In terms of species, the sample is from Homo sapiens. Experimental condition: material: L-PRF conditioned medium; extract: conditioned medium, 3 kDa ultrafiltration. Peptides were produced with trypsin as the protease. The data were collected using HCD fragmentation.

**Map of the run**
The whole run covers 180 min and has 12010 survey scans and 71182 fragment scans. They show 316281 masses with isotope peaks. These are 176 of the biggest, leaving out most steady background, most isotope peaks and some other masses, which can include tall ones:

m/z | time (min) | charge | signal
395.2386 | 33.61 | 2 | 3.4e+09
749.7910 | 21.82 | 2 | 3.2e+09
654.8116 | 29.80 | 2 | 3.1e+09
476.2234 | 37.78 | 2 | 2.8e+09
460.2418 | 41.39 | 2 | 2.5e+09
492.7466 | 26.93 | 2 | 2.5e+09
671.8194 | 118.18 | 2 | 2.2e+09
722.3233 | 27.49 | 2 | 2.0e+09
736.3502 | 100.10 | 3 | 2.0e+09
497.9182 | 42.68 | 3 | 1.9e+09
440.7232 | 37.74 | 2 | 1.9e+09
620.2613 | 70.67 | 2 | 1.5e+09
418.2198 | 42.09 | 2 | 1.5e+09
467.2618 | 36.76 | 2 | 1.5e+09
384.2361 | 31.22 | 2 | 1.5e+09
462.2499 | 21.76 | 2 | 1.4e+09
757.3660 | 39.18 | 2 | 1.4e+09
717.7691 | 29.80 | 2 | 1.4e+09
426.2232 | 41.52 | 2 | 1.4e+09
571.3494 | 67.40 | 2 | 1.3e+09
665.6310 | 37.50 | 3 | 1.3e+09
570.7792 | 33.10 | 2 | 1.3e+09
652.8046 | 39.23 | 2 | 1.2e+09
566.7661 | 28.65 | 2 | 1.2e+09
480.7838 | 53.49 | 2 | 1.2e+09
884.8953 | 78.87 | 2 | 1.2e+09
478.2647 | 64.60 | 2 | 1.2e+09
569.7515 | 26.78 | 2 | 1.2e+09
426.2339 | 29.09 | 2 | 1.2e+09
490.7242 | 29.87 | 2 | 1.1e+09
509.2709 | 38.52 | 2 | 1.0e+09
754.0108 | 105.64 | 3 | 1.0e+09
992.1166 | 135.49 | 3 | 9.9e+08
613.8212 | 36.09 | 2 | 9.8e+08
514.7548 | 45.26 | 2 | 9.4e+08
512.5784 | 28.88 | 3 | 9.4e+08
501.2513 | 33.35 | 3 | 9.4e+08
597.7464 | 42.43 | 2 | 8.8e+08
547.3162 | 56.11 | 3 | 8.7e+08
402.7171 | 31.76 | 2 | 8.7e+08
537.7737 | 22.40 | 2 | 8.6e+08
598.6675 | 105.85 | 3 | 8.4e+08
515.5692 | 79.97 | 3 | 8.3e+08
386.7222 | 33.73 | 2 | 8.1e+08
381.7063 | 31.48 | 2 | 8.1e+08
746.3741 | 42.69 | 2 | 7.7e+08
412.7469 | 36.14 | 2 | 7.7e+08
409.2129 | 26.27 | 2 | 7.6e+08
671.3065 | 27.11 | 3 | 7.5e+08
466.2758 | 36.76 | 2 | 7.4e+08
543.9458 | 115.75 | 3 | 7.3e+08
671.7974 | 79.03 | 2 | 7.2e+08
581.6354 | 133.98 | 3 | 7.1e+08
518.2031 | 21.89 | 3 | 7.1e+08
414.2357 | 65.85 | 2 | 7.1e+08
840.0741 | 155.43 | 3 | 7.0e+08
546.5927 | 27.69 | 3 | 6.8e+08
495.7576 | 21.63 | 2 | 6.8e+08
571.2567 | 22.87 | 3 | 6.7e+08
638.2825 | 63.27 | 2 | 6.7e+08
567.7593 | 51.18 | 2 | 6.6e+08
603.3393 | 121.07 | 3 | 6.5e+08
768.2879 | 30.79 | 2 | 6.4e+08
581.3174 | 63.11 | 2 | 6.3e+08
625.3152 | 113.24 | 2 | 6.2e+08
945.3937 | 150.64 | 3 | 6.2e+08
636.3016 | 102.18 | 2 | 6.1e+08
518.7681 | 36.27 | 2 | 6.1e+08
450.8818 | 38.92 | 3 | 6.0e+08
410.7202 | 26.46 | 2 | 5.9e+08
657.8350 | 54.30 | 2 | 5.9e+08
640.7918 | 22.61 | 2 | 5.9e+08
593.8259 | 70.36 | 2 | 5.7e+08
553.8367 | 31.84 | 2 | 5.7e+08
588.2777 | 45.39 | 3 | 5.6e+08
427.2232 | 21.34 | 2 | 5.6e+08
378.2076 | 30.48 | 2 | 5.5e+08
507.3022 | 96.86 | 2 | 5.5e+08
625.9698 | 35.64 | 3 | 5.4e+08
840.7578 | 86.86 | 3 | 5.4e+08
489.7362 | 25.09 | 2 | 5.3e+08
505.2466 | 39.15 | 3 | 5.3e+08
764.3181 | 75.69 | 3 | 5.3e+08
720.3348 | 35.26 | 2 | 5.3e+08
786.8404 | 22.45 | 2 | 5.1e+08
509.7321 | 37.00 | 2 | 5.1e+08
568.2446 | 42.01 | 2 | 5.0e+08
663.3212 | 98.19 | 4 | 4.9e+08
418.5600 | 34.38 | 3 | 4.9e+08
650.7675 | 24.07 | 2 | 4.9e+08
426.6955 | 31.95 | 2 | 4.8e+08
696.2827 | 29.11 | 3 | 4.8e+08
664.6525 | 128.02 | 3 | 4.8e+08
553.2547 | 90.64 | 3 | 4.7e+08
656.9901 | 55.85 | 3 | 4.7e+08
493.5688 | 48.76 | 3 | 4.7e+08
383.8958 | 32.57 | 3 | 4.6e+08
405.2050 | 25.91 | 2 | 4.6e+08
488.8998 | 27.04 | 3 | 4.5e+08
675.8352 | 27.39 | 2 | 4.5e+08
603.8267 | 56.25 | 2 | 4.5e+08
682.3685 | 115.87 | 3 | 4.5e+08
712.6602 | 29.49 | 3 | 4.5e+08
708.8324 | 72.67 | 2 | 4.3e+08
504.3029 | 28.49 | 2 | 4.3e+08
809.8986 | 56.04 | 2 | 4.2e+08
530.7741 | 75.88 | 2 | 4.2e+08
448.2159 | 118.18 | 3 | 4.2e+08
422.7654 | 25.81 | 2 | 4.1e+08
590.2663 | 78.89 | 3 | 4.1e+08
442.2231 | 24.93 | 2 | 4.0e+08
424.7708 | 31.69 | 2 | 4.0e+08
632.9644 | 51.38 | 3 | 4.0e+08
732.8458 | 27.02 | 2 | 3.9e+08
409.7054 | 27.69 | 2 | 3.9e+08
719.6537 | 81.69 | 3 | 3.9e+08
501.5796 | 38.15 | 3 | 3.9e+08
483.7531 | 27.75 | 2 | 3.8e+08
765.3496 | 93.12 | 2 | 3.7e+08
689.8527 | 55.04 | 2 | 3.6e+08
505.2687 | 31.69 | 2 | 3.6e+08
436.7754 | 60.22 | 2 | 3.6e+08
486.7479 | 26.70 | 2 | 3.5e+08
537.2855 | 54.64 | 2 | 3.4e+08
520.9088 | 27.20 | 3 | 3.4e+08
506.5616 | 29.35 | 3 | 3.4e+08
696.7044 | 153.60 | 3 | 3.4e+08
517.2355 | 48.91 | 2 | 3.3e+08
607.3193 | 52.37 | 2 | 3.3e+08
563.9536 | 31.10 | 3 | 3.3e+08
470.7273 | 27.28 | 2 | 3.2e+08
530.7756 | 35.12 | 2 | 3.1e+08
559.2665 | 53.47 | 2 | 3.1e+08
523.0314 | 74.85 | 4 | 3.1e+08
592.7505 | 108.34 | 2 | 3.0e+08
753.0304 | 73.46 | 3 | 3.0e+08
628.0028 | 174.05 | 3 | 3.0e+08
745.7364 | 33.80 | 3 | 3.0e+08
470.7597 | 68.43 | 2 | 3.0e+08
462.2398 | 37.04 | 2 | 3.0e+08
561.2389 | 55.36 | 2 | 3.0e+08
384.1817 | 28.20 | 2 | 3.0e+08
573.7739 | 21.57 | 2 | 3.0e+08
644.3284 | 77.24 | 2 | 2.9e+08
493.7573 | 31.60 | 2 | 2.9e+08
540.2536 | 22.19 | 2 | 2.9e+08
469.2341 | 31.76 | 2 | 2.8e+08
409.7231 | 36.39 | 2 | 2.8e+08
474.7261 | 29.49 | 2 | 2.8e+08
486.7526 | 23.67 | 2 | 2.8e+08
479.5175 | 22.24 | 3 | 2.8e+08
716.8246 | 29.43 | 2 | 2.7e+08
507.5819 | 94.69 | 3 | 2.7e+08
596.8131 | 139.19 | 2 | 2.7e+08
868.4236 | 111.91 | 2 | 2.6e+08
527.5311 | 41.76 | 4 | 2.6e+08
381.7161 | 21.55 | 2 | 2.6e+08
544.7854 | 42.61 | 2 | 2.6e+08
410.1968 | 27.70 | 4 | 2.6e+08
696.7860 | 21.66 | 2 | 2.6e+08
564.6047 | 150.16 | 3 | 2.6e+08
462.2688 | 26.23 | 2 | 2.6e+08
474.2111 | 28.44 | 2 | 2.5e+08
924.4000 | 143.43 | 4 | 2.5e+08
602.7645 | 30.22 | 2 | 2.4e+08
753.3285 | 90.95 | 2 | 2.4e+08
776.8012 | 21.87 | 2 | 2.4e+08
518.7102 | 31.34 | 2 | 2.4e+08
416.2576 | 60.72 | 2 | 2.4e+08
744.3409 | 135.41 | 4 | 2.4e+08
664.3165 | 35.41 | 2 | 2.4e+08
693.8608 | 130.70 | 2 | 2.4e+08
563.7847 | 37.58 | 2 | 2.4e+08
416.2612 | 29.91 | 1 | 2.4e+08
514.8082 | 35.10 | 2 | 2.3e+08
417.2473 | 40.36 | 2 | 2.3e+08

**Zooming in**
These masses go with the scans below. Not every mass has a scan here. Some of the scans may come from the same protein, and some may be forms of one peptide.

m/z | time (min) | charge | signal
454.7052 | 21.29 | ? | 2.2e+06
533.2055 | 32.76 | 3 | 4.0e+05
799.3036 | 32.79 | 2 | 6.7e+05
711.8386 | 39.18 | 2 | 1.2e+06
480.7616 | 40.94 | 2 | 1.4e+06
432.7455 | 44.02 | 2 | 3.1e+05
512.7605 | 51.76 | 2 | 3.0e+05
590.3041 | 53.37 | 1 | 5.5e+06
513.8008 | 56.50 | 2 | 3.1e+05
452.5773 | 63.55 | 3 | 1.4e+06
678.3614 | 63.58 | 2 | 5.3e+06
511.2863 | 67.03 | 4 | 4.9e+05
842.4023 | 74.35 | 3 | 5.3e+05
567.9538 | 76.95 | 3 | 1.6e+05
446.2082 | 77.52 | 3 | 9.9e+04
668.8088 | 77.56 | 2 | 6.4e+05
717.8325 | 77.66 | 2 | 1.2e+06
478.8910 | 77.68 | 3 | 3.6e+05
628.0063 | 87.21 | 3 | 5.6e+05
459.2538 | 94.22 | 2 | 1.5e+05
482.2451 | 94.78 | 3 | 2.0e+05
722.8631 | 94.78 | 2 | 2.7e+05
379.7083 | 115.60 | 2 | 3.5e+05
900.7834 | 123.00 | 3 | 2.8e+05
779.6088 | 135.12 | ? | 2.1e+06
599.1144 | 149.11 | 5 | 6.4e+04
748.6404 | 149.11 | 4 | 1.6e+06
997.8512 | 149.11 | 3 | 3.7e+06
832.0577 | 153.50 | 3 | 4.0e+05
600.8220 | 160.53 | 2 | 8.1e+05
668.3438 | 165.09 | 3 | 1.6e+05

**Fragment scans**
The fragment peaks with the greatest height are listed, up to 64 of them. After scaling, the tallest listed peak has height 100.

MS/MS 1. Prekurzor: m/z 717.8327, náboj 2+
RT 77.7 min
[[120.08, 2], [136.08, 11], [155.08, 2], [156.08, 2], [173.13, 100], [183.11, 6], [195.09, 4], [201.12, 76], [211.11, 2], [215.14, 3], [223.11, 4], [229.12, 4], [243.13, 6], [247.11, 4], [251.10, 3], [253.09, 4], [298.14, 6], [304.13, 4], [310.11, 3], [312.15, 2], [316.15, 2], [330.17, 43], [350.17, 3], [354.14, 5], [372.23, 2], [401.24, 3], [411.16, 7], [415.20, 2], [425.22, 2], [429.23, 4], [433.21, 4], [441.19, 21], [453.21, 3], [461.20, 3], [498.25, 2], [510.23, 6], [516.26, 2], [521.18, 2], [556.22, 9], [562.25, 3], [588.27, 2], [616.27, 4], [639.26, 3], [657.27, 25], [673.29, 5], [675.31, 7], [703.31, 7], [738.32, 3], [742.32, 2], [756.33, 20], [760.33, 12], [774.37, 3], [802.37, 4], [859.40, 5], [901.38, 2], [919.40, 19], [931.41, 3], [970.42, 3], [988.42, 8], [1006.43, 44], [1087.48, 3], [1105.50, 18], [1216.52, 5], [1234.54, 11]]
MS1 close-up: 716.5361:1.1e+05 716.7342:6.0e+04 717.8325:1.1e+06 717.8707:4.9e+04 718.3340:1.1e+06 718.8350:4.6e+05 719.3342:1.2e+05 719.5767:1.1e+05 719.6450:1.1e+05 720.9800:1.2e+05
Peptide: SLEVSYVTDHGPM, 0.99
From: Immunoglobulin delta heavy chain (P0DOX3) (or a close relative)
Matched peaks: 136.08 is Y immonium | 155.08 is internal GP | 173.13 is a2 | 183.11 is b2-H2O | 195.09 is internal HG | 201.12 is b2 | 211.11 is internal EV-H2O | 215.14 is internal LE-CO | 223.11 is internal SY-CO | 229.12 is internal EV | 243.13 is internal LE | 247.11 is y2 | 251.10 is internal SY | 253.09 is internal DH | 298.14 is internal EVS-H2O | 304.13 is y3 | 310.11 is internal DHG | 312.15 is b3-H2O | 316.15 is internal EVS | 330.17 is b3 | 350.17 is internal VSY | 354.14 is internal TDH | 401.24 is a4 | 411.16 is internal TDHG | 429.23 is b4 | 441.19 is y4 | 453.21 is internal VTDH | 498.25 is b5-H2O | 516.26 is b5 | 556.22 is y5 | 639.26 is y6-H2O | 657.27 is y6 | 738.32 is y7-H2O | 756.33 is y7 | 901.38 is y8-H2O | 919.40 is y8 | 988.42 is y9-H2O | 1006.43 is y9 | 1087.48 is y10-H2O | 1105.50 is y10 | 1216.52 is y11-H2O | 1234.54 is y11

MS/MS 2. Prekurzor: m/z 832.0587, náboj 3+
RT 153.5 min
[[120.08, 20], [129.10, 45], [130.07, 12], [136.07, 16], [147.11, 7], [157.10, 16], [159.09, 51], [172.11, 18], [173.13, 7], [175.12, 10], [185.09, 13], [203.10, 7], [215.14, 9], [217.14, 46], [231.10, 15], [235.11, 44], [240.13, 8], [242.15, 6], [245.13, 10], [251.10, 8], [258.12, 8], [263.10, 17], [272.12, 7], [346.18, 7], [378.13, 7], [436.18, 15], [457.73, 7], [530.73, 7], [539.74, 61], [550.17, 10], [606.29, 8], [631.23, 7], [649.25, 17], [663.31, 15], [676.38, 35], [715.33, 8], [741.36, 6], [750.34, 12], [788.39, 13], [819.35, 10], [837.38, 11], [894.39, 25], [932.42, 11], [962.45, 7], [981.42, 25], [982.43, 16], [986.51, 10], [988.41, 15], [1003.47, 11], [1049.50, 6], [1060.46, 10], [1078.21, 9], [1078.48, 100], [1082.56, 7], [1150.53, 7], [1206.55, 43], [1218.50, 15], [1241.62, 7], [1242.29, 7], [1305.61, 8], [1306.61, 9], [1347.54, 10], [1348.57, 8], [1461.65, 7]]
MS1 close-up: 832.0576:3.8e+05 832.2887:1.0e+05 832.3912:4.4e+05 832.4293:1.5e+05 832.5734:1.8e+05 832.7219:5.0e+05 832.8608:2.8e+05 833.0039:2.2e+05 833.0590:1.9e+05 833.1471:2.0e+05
Peptide: DFDDGVLGLAWVGAPSGSSGGIC(cam)EK, 0.99
From: Disintegrin and metalloproteinase domain-containing protein 10 (ADAM10, O14672)
Matched peaks: 120.08 is F immonium | 129.10 is y1-H2O | 147.11 is y1 | 157.10 is internal GV | 159.09 is W immonium | 185.09 is internal PS | 235.11 is a2 | 242.15 is internal GLA | 258.12 is internal AW | 263.10 is b2 | 272.12 is internal DGV | 378.13 is b3 | 436.18 is y3 | 530.73 is y11-H2O(2+) | 539.74 is y11(2+) | 550.17 is b5 | 606.29 is y5 | 631.23 is b6-H2O | 649.25 is b6 | 663.31 is y6 | 750.34 is y7 | 819.35 is b8 | 837.38 is y8 | 894.39 is y9 | 932.42 is b9 | 981.42 is y10 | 1003.47 is b10 | 1060.46 is y11-H2O | 1078.48 is y11 | 1206.55 is y13 | 1305.61 is y14 | 1306.61 is y14+i

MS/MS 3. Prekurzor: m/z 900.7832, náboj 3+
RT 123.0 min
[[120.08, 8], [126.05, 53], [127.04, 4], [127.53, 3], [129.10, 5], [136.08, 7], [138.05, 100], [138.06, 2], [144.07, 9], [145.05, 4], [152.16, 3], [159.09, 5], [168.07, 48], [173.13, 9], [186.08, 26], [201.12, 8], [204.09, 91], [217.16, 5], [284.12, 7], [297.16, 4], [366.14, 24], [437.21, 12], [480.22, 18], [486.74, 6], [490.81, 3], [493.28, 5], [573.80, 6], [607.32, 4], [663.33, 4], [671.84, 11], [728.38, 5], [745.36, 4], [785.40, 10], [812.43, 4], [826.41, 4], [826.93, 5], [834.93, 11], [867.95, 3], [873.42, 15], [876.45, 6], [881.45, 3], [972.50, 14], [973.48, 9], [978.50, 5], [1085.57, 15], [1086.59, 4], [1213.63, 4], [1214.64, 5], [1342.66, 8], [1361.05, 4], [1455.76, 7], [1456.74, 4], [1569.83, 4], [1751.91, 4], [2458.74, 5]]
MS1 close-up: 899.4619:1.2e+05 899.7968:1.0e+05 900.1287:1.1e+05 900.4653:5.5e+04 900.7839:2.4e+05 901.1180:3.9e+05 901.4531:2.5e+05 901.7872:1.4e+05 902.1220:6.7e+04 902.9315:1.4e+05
Peptide: no reliable match

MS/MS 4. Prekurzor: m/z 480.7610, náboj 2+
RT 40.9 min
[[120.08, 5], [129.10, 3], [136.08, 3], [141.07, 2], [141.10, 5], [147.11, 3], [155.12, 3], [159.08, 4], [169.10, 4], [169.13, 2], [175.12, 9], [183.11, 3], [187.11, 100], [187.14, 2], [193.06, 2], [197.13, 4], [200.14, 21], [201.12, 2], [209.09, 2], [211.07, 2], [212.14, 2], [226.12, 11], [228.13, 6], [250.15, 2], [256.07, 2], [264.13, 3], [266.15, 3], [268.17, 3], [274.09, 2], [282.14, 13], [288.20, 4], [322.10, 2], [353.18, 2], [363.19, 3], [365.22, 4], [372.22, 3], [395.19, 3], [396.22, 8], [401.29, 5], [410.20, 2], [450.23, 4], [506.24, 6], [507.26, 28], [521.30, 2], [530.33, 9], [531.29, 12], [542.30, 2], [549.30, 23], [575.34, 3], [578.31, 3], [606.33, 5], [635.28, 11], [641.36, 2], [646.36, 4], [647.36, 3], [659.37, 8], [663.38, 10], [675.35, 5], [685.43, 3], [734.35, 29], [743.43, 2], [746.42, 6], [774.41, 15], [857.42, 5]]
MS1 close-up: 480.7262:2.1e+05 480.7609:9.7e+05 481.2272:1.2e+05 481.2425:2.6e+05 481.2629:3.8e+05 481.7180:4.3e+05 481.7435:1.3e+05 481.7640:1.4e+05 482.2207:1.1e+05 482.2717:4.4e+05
Peptide: VPAPPSPQPA, 0.99
From: Immunoglobulin delta heavy chain (P0DOX3) (or a close relative)
Matched peaks: 169.10 is y2-H2O | 169.13 is a2 | 187.11 is y2 | 197.13 is b2 | 250.15 is b3-H2O | 264.13 is internal PPS-H2O | 266.15 is internal PAP | 268.17 is b3 | 282.14 is internal PPS | 353.18 is internal APPS | 365.22 is b4 | 395.19 is y4-NH3 | 410.20 is internal PSPQ | 450.23 is internal PAPPS | 507.26 is internal PPSPQ | 531.29 is b6-H2O | 549.30 is b6 | 646.36 is b7 | 675.35 is y7-H2O | 746.42 is a8 | 774.41 is b8

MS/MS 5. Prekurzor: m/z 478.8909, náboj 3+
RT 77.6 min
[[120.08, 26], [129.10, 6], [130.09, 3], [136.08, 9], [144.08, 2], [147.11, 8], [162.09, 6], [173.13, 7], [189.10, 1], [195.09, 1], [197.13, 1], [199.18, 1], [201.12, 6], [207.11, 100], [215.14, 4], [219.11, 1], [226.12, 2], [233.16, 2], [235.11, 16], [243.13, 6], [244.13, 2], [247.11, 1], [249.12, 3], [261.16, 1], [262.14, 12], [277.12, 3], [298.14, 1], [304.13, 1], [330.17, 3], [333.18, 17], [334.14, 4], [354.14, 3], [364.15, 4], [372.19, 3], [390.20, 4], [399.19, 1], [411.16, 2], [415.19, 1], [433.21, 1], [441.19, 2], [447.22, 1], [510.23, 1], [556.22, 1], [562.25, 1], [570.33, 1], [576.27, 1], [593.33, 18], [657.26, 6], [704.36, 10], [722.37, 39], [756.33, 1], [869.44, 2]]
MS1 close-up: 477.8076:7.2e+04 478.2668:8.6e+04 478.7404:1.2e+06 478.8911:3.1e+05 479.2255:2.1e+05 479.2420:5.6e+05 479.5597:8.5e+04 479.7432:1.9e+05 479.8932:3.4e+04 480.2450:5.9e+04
The same neutral mass as scan 1, at another charge and at about the same time. Recurring here: scan 1's b2, b3, y2, y3, y4, y5, y6 and y7.
Peptide: SLEVSYVTDHGPM, 0.90
From: Immunoglobulin delta heavy chain (P0DOX3) (or a close relative)
Matched peaks: 136.08 is Y immonium | 173.13 is a2 | 201.12 is b2 | 247.11 is y2 | 304.13 is y3 | 330.17 is b3 | 441.19 is y4 | 556.22 is y5 | 657.26 is y6 | 756.33 is y7

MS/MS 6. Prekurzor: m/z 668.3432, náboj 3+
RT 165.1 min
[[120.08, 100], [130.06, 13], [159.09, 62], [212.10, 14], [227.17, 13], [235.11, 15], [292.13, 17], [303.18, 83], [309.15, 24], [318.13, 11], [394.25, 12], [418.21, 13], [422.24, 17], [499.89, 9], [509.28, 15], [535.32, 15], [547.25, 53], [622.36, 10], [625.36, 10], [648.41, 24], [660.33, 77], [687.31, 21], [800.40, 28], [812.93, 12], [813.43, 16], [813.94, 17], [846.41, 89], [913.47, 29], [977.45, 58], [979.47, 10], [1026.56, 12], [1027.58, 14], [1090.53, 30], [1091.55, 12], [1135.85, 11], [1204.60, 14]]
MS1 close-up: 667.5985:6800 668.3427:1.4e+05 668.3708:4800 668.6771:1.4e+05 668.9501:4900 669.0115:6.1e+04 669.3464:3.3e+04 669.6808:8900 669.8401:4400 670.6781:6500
Peptide: SGFSPPNILLMWLEDQR, 0.99
From: Immunoglobulin delta heavy chain (P0DOX3) (or a close relative)
Matched peaks: 120.08 is F immonium | 159.09 is W immonium | 212.10 is internal PN | 227.17 is internal IL | 235.11 is internal FS | 292.13 is b3 | 303.18 is y2 | 309.15 is internal PPN | 318.13 is internal MW | 418.21 is y3 | 422.24 is internal PPNI | 535.32 is internal PPNIL | 547.25 is y4 | 648.41 is internal PPNILL | 660.33 is y5 | 687.31 is b7 | 800.40 is b8 | 812.93 is y13(2+) | 813.43 is y13(2+)+i | 846.41 is y6 | 913.47 is b9 | 977.45 is y7 | 1026.56 is b10 | 1090.53 is y8

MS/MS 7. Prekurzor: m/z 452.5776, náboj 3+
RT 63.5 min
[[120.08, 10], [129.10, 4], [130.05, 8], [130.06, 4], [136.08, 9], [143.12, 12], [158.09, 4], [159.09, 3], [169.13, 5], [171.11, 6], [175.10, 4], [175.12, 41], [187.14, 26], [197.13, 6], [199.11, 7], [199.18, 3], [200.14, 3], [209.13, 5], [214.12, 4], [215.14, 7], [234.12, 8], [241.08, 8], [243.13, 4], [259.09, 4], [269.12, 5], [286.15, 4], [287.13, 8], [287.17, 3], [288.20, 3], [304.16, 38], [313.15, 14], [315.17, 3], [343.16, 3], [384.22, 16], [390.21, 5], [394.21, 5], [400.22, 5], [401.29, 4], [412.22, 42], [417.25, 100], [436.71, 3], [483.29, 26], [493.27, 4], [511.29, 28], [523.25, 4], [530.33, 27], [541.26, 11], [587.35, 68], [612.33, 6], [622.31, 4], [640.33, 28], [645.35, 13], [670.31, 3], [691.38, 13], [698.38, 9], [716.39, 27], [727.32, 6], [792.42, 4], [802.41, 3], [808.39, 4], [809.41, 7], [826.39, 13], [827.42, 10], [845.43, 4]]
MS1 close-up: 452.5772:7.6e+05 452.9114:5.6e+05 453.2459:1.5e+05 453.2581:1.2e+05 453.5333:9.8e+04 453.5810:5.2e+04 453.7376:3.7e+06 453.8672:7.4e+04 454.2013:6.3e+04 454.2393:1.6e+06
Peptide: VPTGGVEEGLLER, 0.99
From: Immunoglobulin delta heavy chain (P0DOX3) (or a close relative)
Matched peaks: 143.12 is internal GL-CO | 158.09 is y1-NH3 | 169.13 is a2 | 171.11 is internal GL | 175.12 is y1 | 197.13 is b2 | 199.11 is internal PT | 209.13 is y3(2+) | 214.12 is internal GGV | 215.14 is internal LE-CO | 241.08 is internal EE-H2O | 243.13 is internal LE | 259.09 is internal EE | 286.15 is y2-H2O | 287.13 is y2-NH3 | 304.16 is y2 | 313.15 is internal PTGG | 315.17 is internal TGGV | 343.16 is internal GGVE | 384.22 is a5 | 394.21 is b5-H2O | 400.22 is y3-NH3 | 412.22 is b5 | 417.25 is y3 | 483.29 is a6 | 511.29 is b6 | 530.33 is y4 | 541.26 is internal PTGGVE | 587.35 is y5 | 612.33 is a7 | 622.31 is b7-H2O | 640.33 is b7 | 698.38 is y6-H2O | 716.39 is y6 | 808.39 is b9-H2O | 826.39 is b9 | 827.42 is y7-H2O | 845.43 is y7

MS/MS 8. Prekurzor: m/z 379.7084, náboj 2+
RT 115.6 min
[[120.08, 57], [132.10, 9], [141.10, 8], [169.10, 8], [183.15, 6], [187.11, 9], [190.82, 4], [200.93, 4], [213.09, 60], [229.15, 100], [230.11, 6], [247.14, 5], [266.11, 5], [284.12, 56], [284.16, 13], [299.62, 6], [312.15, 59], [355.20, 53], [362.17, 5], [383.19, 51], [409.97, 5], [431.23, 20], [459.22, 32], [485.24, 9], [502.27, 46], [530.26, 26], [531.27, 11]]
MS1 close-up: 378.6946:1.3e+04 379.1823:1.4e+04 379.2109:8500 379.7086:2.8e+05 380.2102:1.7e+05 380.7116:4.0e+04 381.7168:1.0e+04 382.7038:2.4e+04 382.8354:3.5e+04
Peptide: APDVFPI, 0.98
From: Immunoglobulin delta heavy chain (P0DOX3) (or a close relative)
Matched peaks: 120.08 is F immonium | 132.10 is y1 | 141.10 is a2 | 169.10 is b2 | 213.09 is internal PD | 229.15 is y2 | 247.14 is internal VF | 266.11 is b3-H2O | 284.12 is b3 | 312.15 is internal PDV | 355.20 is a4 | 362.17 is internal DVF | 383.19 is b4 | 459.22 is internal PDVF | 502.27 is a5 | 530.26 is b5

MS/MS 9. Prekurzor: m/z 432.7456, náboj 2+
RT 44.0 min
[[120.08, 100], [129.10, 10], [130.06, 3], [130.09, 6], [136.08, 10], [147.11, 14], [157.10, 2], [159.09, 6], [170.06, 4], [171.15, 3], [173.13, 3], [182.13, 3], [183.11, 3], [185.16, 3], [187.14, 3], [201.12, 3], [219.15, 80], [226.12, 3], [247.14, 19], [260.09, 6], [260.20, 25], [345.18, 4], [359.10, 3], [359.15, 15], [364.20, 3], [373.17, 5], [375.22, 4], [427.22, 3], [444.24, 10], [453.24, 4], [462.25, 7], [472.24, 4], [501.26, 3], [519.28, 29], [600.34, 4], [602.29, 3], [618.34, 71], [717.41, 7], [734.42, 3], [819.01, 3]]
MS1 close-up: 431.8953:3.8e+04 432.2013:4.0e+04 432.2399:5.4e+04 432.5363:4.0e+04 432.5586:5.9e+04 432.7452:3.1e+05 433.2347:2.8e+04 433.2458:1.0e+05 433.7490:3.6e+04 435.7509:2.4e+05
Peptide: FVVGSDLK, 0.99
From: Immunoglobulin delta heavy chain (P0DOX3) (or a close relative)
Matched peaks: 120.08 is F immonium | 129.10 is y1-H2O | 130.09 is y1-NH3 | 147.11 is y1 | 157.10 is internal VG | 219.15 is a2 | 247.14 is b2 | 260.09 is internal GSD | 260.20 is y2 | 359.15 is internal VGSD | 373.17 is internal GSDL | 375.22 is y3 | 444.24 is y4-H2O | 462.25 is y4 | 501.26 is y5-H2O | 519.28 is y5 | 618.34 is y6 | 717.41 is y7

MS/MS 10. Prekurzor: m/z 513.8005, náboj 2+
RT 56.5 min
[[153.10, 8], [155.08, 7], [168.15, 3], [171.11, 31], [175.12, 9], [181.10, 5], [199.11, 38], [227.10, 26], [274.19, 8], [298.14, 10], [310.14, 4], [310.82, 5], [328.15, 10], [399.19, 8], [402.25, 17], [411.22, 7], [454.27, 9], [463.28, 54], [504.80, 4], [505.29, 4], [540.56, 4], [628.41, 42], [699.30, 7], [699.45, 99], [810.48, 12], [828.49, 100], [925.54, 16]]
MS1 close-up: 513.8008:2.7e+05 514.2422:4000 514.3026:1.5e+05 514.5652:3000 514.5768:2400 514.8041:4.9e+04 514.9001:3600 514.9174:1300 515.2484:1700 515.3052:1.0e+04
Peptide: TPEALLQVR, 0.99
From: Platelet glycoprotein IX (GP9, P14770)
Matched peaks: 171.11 is a2 | 175.12 is y1 | 181.10 is b2-H2O | 199.11 is b2 | 227.10 is internal PE | 274.19 is y2 | 298.14 is internal PEA | 310.14 is b3-H2O | 328.15 is b3 | 399.19 is b4 | 402.25 is y3 | 411.22 is internal PEAL | 454.27 is y8-H2O(2+) | 463.28 is y8(2+) | 504.80 is prec-H2O(2+) | 505.29 is prec-NH3(2+) | 628.41 is y5 | 699.45 is y6 | 810.48 is y7-H2O | 828.49 is y7 | 925.54 is y8

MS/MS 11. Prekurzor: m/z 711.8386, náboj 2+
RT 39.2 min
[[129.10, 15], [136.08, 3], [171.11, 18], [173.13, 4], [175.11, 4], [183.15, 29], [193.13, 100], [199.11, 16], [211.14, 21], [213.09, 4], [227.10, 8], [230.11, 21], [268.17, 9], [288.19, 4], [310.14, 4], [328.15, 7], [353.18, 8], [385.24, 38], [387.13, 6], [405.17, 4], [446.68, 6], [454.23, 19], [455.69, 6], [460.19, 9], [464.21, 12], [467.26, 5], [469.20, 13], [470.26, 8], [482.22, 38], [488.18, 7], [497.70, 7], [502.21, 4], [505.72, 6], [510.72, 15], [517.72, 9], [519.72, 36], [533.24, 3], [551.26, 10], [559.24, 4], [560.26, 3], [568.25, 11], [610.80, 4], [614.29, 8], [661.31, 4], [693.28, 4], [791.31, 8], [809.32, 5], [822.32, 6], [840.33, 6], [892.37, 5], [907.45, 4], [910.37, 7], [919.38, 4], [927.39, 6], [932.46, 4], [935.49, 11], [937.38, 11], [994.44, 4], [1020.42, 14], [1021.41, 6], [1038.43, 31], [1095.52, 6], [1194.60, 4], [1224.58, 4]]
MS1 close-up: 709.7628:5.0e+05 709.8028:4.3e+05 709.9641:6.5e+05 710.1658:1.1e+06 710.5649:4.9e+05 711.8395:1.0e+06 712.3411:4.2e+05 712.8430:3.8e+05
Peptide: TPEC(cam)PSHTQPLGV, 0.99
From: Immunoglobulin delta heavy chain (P0DOX3) (or a close relative)
Matched peaks: 171.11 is a2 | 175.11 is y2 | 199.11 is b2 | 268.17 is internal PLG | 288.19 is y3 | 310.14 is b3-H2O | 328.15 is b3 | 385.24 is y4 | 387.13 is internal PEC(cam) | 405.17 is b7(2+) | 446.68 is b8-H2O(2+) | 455.69 is b8(2+) | 460.19 is a4 | 488.18 is b4 | 510.72 is b9-H2O(2+) | 519.72 is b9(2+) | 551.26 is internal PSHTQ | 559.24 is b10-H2O(2+) | 568.25 is b10(2+) | 661.31 is y12(2+) | 791.31 is b7-H2O | 809.32 is b7 | 892.37 is b8-H2O | 910.37 is b8 | 935.49 is y9 | 1020.42 is b9-H2O | 1021.41 is b9-NH3 | 1038.43 is b9 | 1095.52 is y10 | 1224.58 is y11

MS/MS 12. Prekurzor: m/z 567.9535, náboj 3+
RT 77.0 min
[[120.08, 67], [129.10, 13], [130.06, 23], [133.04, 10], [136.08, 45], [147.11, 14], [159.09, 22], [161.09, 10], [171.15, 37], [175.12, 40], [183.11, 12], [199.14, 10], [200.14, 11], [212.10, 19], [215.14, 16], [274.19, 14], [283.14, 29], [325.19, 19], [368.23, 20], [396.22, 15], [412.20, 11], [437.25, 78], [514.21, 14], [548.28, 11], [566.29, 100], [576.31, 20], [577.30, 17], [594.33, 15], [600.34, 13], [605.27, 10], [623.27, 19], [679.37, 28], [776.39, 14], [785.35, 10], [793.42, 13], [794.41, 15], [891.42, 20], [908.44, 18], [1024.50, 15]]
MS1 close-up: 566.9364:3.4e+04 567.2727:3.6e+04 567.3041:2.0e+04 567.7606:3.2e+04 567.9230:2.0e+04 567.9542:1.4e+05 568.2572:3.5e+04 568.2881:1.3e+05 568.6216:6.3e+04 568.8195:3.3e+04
Peptide: APNLPTAEDNLEYVR, 0.99
From: Crk-like protein (CRKL, P46109)
Matched peaks: 136.08 is Y immonium | 175.12 is y1 | 212.10 is internal PN | 274.19 is y2 | 283.14 is b3 | 325.19 is internal PNL | 368.23 is a4 | 396.22 is b4 | 437.25 is y3 | 514.21 is internal PTAED | 548.28 is y4-H2O | 566.29 is y4 | 576.31 is b6-H2O | 577.30 is b6-NH3 | 594.33 is b6 | 776.39 is b8-H2O | 793.42 is y6 | 794.41 is b8 | 891.42 is b9-H2O | 908.44 is y7

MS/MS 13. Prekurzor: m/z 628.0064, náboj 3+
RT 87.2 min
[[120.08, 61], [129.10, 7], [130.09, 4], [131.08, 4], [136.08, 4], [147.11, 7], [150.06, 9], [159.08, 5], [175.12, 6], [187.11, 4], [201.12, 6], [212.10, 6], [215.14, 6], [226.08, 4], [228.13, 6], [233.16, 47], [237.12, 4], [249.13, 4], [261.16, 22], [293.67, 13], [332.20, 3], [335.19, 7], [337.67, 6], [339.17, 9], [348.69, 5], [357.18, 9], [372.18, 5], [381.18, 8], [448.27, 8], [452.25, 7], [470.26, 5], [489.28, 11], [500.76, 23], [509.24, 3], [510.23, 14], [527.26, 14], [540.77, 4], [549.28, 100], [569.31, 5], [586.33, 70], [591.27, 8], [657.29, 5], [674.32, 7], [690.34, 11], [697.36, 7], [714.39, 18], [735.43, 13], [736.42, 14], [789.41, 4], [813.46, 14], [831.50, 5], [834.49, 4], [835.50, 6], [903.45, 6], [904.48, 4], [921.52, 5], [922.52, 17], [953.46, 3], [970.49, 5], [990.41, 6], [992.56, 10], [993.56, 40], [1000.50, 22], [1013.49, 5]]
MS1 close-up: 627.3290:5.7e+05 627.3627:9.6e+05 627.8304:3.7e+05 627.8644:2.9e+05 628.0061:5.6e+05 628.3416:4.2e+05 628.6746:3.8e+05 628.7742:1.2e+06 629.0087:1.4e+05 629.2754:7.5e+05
Peptide: (pyro)-QMKRYNVPFLTFINK, 0.35
From: Elongation factor G, mitochondrial (GFM1, Q96RP9), if the peptide is right
Matched peaks: 120.08 is F immonium | 129.10 is y1-H2O | 130.09 is y1-NH3 | 131.08 is y2(2+) | 136.08 is Y immonium | 147.11 is y1 | 261.16 is y2 | 500.76 is b8(2+) | 690.34 is b5 | 903.45 is b7 | 1000.50 is b8
Apparently also in the isolation window: FLASVSTVLTSK, 2+, precursor 626.86. Ions: 332.20 is b3 | 335.19 is y3 | 735.43 is y7 | 921.52 is y9 | 992.56 is y10

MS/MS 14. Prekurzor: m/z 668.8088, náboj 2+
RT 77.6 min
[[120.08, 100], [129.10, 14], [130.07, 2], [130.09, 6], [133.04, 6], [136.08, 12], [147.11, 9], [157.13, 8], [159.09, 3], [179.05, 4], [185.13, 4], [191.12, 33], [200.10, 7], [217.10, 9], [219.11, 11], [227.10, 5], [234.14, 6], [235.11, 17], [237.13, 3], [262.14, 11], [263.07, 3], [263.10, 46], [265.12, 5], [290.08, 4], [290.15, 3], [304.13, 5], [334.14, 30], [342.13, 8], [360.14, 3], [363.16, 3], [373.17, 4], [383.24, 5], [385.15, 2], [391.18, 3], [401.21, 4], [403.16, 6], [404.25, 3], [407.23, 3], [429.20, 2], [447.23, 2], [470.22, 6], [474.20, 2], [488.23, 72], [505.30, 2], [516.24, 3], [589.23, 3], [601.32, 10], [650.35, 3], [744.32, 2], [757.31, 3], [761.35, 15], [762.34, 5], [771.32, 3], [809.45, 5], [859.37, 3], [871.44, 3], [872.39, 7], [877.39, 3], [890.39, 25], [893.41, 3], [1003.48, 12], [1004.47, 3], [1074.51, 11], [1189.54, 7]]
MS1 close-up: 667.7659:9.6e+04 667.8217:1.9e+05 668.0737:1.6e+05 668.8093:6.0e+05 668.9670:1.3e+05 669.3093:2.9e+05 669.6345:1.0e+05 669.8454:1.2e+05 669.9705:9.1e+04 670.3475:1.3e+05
Peptide: FDALEC(cam)LPEDK, 0.99
From: Ubiquitin-like modifier-activating enzyme 1 (UBA1, P22314)
Matched peaks: 120.08 is F immonium | 129.10 is y1-H2O | 130.09 is y1-NH3 | 133.04 is C(cam) immonium | 147.11 is y1 | 157.13 is internal AL-CO | 185.13 is internal AL | 227.10 is internal PE | 235.11 is a2 | 262.14 is y2 | 263.10 is b2 | 334.14 is b3 | 342.13 is internal PED | 373.17 is y3-H2O | 385.15 is internal LEC(cam)-H2O | 391.18 is y3 | 403.16 is internal LEC(cam) | 429.20 is internal DALE | 447.23 is b4 | 470.22 is y4-H2O | 488.23 is y4 | 601.32 is y5 | 744.32 is y6-NH3 | 761.35 is y6 | 872.39 is y7-H2O | 890.39 is y7 | 1003.48 is y8 | 1074.51 is y9 | 1189.54 is y10

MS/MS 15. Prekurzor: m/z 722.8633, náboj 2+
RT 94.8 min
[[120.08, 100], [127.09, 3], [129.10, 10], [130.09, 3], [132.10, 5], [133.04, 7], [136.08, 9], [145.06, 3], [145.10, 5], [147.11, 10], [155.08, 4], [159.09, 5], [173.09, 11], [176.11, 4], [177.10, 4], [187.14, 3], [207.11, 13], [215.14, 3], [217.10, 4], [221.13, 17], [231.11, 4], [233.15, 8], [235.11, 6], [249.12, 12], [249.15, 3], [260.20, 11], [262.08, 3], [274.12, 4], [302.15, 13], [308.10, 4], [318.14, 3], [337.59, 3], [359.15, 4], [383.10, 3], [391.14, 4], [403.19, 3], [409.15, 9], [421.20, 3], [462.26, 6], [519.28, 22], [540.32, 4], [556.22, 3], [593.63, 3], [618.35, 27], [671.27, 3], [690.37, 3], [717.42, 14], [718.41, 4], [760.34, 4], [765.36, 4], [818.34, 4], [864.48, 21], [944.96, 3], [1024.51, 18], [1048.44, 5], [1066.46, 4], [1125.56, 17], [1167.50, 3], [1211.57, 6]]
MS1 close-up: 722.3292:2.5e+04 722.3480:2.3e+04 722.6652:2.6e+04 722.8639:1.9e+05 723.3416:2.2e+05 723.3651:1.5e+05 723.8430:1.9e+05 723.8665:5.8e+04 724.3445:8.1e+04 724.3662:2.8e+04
Compared with scan 9, the neutral mass is about 580.24 Da heavier. Shared peaks include that scan's y1, y2, y4, y5, y6 and y7.
Peptide: ATFTC(cam)FVVGSDLK, 0.99
From: Immunoglobulin delta heavy chain (P0DOX3) (or a close relative)
Matched peaks: 120.08 is F immonium | 129.10 is y1-H2O | 130.09 is y1-NH3 | 133.04 is C(cam) immonium | 145.06 is internal GS | 145.10 is a2 | 147.11 is y1 | 155.08 is b2-H2O | 173.09 is b2 | 221.13 is internal TF-CO | 231.11 is internal TF-H2O | 249.12 is internal TF | 260.20 is y2 | 302.15 is b3-H2O | 359.15 is internal VGSD | 403.19 is b4-H2O | 421.20 is b4 | 462.26 is y4 | 519.28 is y5 | 556.22 is internal FTC(cam)F | 618.35 is y6 | 717.42 is y7 | 864.48 is y8 | 1024.51 is y9 | 1125.56 is y10 | 1167.50 is b11-H2O

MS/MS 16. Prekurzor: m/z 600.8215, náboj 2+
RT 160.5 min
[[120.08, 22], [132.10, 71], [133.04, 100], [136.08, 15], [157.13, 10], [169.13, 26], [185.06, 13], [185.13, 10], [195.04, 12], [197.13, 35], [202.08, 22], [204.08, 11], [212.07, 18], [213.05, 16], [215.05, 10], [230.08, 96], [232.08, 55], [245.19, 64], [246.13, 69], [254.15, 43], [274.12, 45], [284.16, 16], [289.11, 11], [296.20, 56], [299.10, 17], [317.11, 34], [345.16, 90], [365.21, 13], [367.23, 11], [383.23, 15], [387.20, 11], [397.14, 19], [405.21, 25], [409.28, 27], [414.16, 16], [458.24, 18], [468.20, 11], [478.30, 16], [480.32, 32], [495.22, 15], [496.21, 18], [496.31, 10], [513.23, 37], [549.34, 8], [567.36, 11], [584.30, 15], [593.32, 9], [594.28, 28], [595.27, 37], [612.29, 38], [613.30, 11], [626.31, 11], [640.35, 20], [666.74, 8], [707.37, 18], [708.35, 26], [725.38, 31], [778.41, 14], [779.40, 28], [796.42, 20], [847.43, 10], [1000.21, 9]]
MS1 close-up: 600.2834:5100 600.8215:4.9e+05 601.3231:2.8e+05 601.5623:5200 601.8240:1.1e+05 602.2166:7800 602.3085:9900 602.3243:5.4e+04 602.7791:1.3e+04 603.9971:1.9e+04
Peptide: DNSPVVLAC(cam)LI, 0.99
From: Immunoglobulin delta heavy chain (P0DOX3) (or a close relative)
Matched peaks: 132.10 is y1 | 133.04 is C(cam) immonium | 157.13 is internal LA-CO | 169.13 is internal PV-CO | 185.13 is internal LA | 197.13 is internal PV | 202.08 is a2 | 204.08 is internal AC(cam)-CO | 212.07 is b2-H2O | 213.05 is b2-NH3 | 230.08 is b2 | 232.08 is internal AC(cam) | 245.19 is y2 | 246.13 is internal C(cam)L-CO | 274.12 is internal C(cam)L | 284.16 is internal SPV | 289.11 is a3 | 296.20 is internal PVV | 299.10 is b3-H2O | 317.11 is b3 | 345.16 is internal LAC(cam) | 383.23 is internal SPVV | 387.20 is y3-H2O | 397.14 is b4-NH3 | 405.21 is y3 | 409.28 is internal PVVL | 414.16 is b4 | 458.24 is y4-H2O | 480.32 is internal PVVLA | 495.22 is b5-H2O | 496.21 is b5-NH3 | 513.23 is b5 | 594.28 is b6-H2O | 595.27 is b6-NH3 | 640.35 is internal PVVLAC(cam) | 707.37 is b7-H2O | 708.35 is b7-NH3 | 725.38 is b7 | 778.41 is b8-H2O | 779.40 is b8-NH3 | 796.42 is b8

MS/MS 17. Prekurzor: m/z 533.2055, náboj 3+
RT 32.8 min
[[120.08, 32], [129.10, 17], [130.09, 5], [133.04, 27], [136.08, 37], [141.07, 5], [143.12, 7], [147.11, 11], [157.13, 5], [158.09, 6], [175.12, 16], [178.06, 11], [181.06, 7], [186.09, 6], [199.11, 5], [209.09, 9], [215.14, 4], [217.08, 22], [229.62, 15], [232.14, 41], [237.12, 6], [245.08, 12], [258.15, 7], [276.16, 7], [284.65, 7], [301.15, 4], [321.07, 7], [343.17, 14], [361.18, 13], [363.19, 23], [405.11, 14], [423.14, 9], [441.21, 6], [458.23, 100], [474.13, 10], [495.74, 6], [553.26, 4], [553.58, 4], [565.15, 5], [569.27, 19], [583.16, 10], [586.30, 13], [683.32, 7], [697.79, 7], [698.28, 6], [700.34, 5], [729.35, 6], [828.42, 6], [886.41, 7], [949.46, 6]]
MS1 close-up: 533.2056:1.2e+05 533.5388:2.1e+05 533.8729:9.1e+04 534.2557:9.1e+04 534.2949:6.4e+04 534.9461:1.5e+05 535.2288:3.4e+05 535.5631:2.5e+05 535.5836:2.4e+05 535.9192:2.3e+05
Peptide: DEC(cam)C(cam)FDANQPEGR, 0.99
From: Disintegrin and metalloproteinase domain-containing protein 10 (ADAM10, O14672)
Matched peaks: 120.08 is F immonium | 133.04 is C(cam) immonium | 158.09 is y1-NH3 | 175.12 is y1 | 186.09 is internal AN | 217.08 is a2 | 229.62 is y4(2+) | 232.14 is y2 | 245.08 is b2 | 284.65 is y5-H2O(2+) | 321.07 is internal C(cam)C(cam) | 343.17 is y3-H2O | 361.18 is y3 | 405.11 is b3 | 423.14 is internal C(cam)FD | 441.21 is y4-NH3 | 458.23 is y4 | 569.27 is y5-NH3 | 583.16 is internal C(cam)C(cam)FD | 586.30 is y5 | 700.34 is y6 | 886.41 is y8

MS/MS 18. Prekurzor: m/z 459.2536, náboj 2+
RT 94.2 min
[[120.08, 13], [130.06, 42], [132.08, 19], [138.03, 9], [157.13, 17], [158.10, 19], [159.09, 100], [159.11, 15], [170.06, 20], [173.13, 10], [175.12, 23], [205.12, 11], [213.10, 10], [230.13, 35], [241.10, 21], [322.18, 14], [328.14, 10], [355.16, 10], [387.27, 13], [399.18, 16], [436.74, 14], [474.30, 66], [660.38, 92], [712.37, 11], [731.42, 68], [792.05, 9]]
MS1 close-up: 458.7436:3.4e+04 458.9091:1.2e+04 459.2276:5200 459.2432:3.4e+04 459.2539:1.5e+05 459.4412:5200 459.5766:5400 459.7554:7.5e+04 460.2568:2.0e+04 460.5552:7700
Peptide: WAWSVLR, 0.99
From: Immunoglobulin delta heavy chain (P0DOX3) (or a close relative)
Matched peaks: 159.09 is W immonium | 175.12 is y1 | 230.13 is a2 | 322.18 is y5-NH3(2+) | 387.27 is y3 | 474.30 is y4 | 660.38 is y5 | 731.42 is y6

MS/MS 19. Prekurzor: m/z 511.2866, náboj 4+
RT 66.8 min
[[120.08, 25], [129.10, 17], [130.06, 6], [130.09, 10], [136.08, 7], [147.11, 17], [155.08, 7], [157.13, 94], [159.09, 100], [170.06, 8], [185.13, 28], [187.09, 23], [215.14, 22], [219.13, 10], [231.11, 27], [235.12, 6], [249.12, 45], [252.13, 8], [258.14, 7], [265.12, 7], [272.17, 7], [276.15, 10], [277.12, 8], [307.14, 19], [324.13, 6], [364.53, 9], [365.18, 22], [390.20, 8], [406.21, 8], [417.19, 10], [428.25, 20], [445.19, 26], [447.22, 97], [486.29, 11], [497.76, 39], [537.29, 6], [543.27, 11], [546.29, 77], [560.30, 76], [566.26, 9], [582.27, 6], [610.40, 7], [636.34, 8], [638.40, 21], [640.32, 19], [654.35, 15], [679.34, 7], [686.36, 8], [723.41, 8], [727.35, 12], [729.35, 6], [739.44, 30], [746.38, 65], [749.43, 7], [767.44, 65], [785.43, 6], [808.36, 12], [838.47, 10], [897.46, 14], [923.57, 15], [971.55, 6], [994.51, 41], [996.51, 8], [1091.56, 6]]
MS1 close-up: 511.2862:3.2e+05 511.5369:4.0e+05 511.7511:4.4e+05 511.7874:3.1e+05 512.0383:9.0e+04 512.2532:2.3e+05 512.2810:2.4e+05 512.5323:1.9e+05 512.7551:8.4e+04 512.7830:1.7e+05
Peptide: ALEGLRPTIPPGISPHVC(cam)K, 0.99
From: Scaffold protein ILK (ILK, Q13418)
Matched peaks: 129.10 is y1-H2O | 130.09 is y1-NH3 | 147.11 is y1 | 157.13 is a2 | 185.13 is b2 | 252.13 is internal PPG | 258.14 is internal GIS | 307.14 is y2 | 364.53 is y10(3+) | 406.21 is y3 | 497.76 is y9(2+) | 537.29 is y10-H2O(2+) | 543.27 is y4 | 546.29 is y10(2+) | 640.32 is y5 | 727.35 is y6 | 838.47 is b8 | 897.46 is y8 | 994.51 is y9 | 1091.56 is y10

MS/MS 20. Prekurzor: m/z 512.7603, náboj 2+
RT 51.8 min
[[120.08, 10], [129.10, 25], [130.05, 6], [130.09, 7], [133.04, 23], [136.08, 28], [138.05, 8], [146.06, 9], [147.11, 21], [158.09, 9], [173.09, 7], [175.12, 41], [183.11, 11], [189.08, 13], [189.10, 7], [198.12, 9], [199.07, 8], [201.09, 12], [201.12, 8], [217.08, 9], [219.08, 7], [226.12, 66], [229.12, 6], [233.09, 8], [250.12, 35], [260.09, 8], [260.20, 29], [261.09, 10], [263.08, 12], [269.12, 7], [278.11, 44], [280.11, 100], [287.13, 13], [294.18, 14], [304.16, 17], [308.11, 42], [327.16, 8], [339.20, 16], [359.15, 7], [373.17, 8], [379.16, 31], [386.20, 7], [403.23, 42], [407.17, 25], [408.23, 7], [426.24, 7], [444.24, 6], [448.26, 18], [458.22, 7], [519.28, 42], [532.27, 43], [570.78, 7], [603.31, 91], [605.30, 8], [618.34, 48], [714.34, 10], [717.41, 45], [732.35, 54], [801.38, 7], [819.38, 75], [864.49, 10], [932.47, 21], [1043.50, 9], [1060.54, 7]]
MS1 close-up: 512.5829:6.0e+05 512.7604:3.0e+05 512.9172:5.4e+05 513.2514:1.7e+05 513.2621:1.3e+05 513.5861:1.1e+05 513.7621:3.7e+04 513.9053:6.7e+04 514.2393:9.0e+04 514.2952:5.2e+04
Compared with scan 9, this peptide measures about 160.03 Da heavier. Recurring here: scan 9's y1, y2, y5, y6 and y7. Moved by the same mass: that scan's b2 to 407.17 (b3 here).
Peptide: C(cam)FVVGSDLK, 0.99
From: Immunoglobulin delta heavy chain (P0DOX3) (or a close relative)
Matched peaks: 120.08 is F immonium | 129.10 is y1-H2O | 130.09 is y1-NH3 | 133.04 is a1 | 147.11 is y1 | 260.09 is internal GSD | 260.20 is y2 | 280.11 is a2 | 308.11 is b2 | 359.15 is internal VGSD | 373.17 is internal GSDL | 407.17 is b3 | 444.24 is y4-H2O | 519.28 is y5 | 618.34 is y6 | 717.41 is y7 | 864.49 is y8

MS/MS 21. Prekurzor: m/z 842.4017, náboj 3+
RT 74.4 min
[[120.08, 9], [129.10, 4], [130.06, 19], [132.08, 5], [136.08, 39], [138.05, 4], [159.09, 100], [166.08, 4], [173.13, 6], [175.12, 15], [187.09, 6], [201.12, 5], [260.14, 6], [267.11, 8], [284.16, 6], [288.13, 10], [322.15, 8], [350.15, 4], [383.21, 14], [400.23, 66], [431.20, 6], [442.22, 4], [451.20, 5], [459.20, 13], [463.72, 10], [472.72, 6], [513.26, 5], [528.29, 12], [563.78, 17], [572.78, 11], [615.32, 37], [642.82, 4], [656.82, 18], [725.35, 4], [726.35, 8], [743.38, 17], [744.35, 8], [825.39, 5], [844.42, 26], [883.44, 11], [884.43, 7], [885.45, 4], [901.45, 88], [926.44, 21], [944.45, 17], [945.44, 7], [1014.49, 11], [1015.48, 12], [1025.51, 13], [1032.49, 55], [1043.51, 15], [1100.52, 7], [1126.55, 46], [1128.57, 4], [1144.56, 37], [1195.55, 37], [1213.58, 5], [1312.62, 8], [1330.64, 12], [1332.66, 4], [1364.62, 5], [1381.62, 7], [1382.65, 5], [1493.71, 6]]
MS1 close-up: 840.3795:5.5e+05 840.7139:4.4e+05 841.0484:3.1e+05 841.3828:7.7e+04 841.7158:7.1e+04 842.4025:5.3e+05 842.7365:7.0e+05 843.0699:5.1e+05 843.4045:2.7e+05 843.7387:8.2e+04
Peptide: TGYHPTSVTVTWYMGTQSQPQR, 0.99
From: Immunoglobulin delta heavy chain (P0DOX3) (or a close relative)
Matched peaks: 136.08 is Y immonium | 159.09 is W immonium | 173.13 is internal VT-CO | 175.12 is y1 | 201.12 is internal VT | 260.14 is internal TW-CO | 288.13 is internal TW | 322.15 is internal WY-CO | 350.15 is internal WY | 383.21 is y3-NH3 | 400.23 is y3 | 442.22 is y8-H2O(2+) | 459.20 is b4 | 463.72 is b9-H2O(2+) | 472.72 is b9(2+) | 513.26 is b10-H2O(2+) | 528.29 is y4 | 563.78 is b11-H2O(2+) | 572.78 is b11(2+) | 615.32 is y5 | 656.82 is b12-H2O(2+) | 726.35 is y6-NH3 | 743.38 is y6 | 825.39 is b8-H2O | 844.42 is y7 | 883.44 is y8-H2O | 884.43 is y8-NH3 | 901.45 is y8 | 926.44 is b9-H2O | 944.45 is b9 | 1014.49 is y9-H2O | 1015.48 is y9-H2O+i | 1025.51 is b10-H2O | 1032.49 is y9 | 1043.51 is b10 | 1126.55 is b11-H2O | 1144.56 is b11 | 1195.55 is y10 | 1312.62 is b12-H2O | 1330.64 is b12 | 1364.62 is y11-NH3 | 1381.62 is y11 | 1493.71 is b13

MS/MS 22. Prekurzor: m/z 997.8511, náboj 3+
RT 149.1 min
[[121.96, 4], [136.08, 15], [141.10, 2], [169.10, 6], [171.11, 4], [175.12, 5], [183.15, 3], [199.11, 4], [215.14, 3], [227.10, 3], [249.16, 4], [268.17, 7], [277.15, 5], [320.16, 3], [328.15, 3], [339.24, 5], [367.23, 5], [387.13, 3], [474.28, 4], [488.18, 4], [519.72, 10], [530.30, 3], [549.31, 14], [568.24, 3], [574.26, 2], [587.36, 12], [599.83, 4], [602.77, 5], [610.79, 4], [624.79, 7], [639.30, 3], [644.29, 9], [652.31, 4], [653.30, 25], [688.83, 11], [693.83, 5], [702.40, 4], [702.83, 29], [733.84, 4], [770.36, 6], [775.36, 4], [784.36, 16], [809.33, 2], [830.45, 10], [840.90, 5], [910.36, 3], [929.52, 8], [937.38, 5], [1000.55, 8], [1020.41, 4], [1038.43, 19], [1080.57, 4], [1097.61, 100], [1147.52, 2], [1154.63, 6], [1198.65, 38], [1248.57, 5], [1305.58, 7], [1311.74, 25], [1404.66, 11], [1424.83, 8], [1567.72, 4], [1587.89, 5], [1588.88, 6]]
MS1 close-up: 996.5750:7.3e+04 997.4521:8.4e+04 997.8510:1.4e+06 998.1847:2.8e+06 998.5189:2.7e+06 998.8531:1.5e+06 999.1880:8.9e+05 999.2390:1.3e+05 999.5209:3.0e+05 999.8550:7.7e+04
Compared with scan 11, this peptide measures about 1568.87 Da heavier. Shared peaks include scan 11's b2, b3, b4, b7, b8, b9, b9(2+) and b10(2+).
Peptide: TPEC(cam)PSHTQPLGVYLLTPAVQDLWLR, 0.99
From: Immunoglobulin delta heavy chain (P0DOX3) (or a close relative)
Matched peaks: 136.08 is Y immonium | 141.10 is internal PA-CO | 169.10 is internal PA | 171.11 is a2 | 175.12 is y1 | 199.11 is b2 | 215.14 is internal LT | 227.10 is internal PE | 249.16 is internal YL-CO | 268.17 is internal PLG | 277.15 is internal YL | 320.16 is internal GVY | 328.15 is b3 | 367.23 is internal PLGV | 387.13 is internal PEC(cam) | 474.28 is y3 | 488.18 is b4 | 519.72 is b9(2+) | 530.30 is internal PLGVY | 549.31 is y9(2+) | 568.24 is b10(2+) | 587.36 is y4 | 599.83 is y10(2+) | 624.79 is b11(2+) | 644.29 is b12-H2O(2+) | 653.30 is b12(2+) | 693.83 is b13-H2O(2+) | 702.40 is y5 | 702.83 is b13(2+) | 775.36 is b14-H2O(2+) | 784.36 is b14(2+) | 809.33 is b7 | 830.45 is y6 | 840.90 is b15(2+) | 910.36 is b8 | 929.52 is y7 | 1000.55 is y8 | 1020.41 is b9-H2O | 1038.43 is b9 | 1097.61 is y9 | 1198.65 is y10 | 1248.57 is b11 | 1305.58 is b12 | 1311.74 is y11 | 1404.66 is b13 | 1424.83 is y12 | 1567.72 is b14 | 1587.89 is y13 | 1588.88 is y13+i

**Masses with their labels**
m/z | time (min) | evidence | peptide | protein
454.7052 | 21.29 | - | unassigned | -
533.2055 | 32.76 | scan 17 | DEC(cam)C(cam)FDANQPEGR | ADAM10
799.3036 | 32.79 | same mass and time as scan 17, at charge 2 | DEC(cam)C(cam)FDANQPEGR | ADAM10
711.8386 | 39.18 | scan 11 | TPEC(cam)PSHTQPLGV | Immunoglobulin delta heavy chain (P0DOX3) (or a close relative)
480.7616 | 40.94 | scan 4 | VPAPPSPQPA | Immunoglobulin delta heavy chain (P0DOX3) (or a close relative)
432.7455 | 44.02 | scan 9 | FVVGSDLK | Immunoglobulin delta heavy chain (P0DOX3) (or a close relative)
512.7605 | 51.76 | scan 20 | C(cam)FVVGSDLK | Immunoglobulin delta heavy chain (P0DOX3) (or a close relative)
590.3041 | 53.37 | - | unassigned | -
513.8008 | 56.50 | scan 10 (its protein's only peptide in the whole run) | TPEALLQVR | GP9 (rests on one peptide)
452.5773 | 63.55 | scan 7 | VPTGGVEEGLLER | Immunoglobulin delta heavy chain (P0DOX3) (or a close relative)
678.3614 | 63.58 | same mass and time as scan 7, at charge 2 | VPTGGVEEGLLER | Immunoglobulin delta heavy chain (P0DOX3) (or a close relative)
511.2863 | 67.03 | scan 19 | ALEGLRPTIPPGISPHVC(cam)K | ILK
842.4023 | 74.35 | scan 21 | TGYHPTSVTVTWYMGTQSQPQR | Immunoglobulin delta heavy chain (P0DOX3) (or a close relative)
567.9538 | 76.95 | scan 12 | APNLPTAEDNLEYVR | CRKL
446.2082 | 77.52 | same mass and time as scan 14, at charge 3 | FDALEC(cam)LPEDK | UBA1
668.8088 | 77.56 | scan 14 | FDALEC(cam)LPEDK | UBA1
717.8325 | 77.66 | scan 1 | SLEVSYVTDHGPM | Immunoglobulin delta heavy chain (P0DOX3) (or a close relative)
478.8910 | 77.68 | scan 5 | SLEVSYVTDHGPM | Immunoglobulin delta heavy chain (P0DOX3) (or a close relative)
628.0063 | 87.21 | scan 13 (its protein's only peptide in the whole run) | (pyro)-QMKRYNVPFLTFINK (only a guess) | GFM1, if the peptide is right (rests on one peptide)
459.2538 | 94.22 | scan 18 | WAWSVLR | Immunoglobulin delta heavy chain (P0DOX3) (or a close relative)
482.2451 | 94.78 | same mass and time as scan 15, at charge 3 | ATFTC(cam)FVVGSDLK | Immunoglobulin delta heavy chain (P0DOX3) (or a close relative)
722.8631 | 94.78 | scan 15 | ATFTC(cam)FVVGSDLK | Immunoglobulin delta heavy chain (P0DOX3) (or a close relative)
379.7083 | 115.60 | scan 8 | APDVFPI | Immunoglobulin delta heavy chain (P0DOX3) (or a close relative)
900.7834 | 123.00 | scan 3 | unassigned | -
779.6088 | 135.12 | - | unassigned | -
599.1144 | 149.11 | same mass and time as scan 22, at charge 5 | TPEC(cam)PSHTQPLGVYLLTPAVQDLWLR | Immunoglobulin delta heavy chain (P0DOX3) (or a close relative)
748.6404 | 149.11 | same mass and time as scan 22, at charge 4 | TPEC(cam)PSHTQPLGVYLLTPAVQDLWLR | Immunoglobulin delta heavy chain (P0DOX3) (or a close relative)
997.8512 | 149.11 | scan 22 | TPEC(cam)PSHTQPLGVYLLTPAVQDLWLR | Immunoglobulin delta heavy chain (P0DOX3) (or a close relative)
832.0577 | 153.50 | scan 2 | DFDDGVLGLAWVGAPSGSSGGIC(cam)EK | ADAM10
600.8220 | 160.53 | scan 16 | DNSPVVLAC(cam)LI | Immunoglobulin delta heavy chain (P0DOX3) (or a close relative)
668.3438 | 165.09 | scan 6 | SGFSPPNILLMWLEDQR | Immunoglobulin delta heavy chain (P0DOX3) (or a close relative)

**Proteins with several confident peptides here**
- Scans 1, 4, 5, 6, 7, 8, 9, 11, 15, 16, 18, 20, 21 and 22: 13 peptides of Immunoglobulin delta heavy chain (P0DOX3). These scans cover residues 134-140, 149-181, 287-312, 315-327, 339-351, 426-442, 464-480 and 500-512 of its 512 residues. Each could also come from a close relative.
- Scans 2 and 17: 2 peptides of Disintegrin and metalloproteinase domain-containing protein 10 (ADAM10, O14672). These scans cover residues 322-346 and 481-493 of its 748 residues.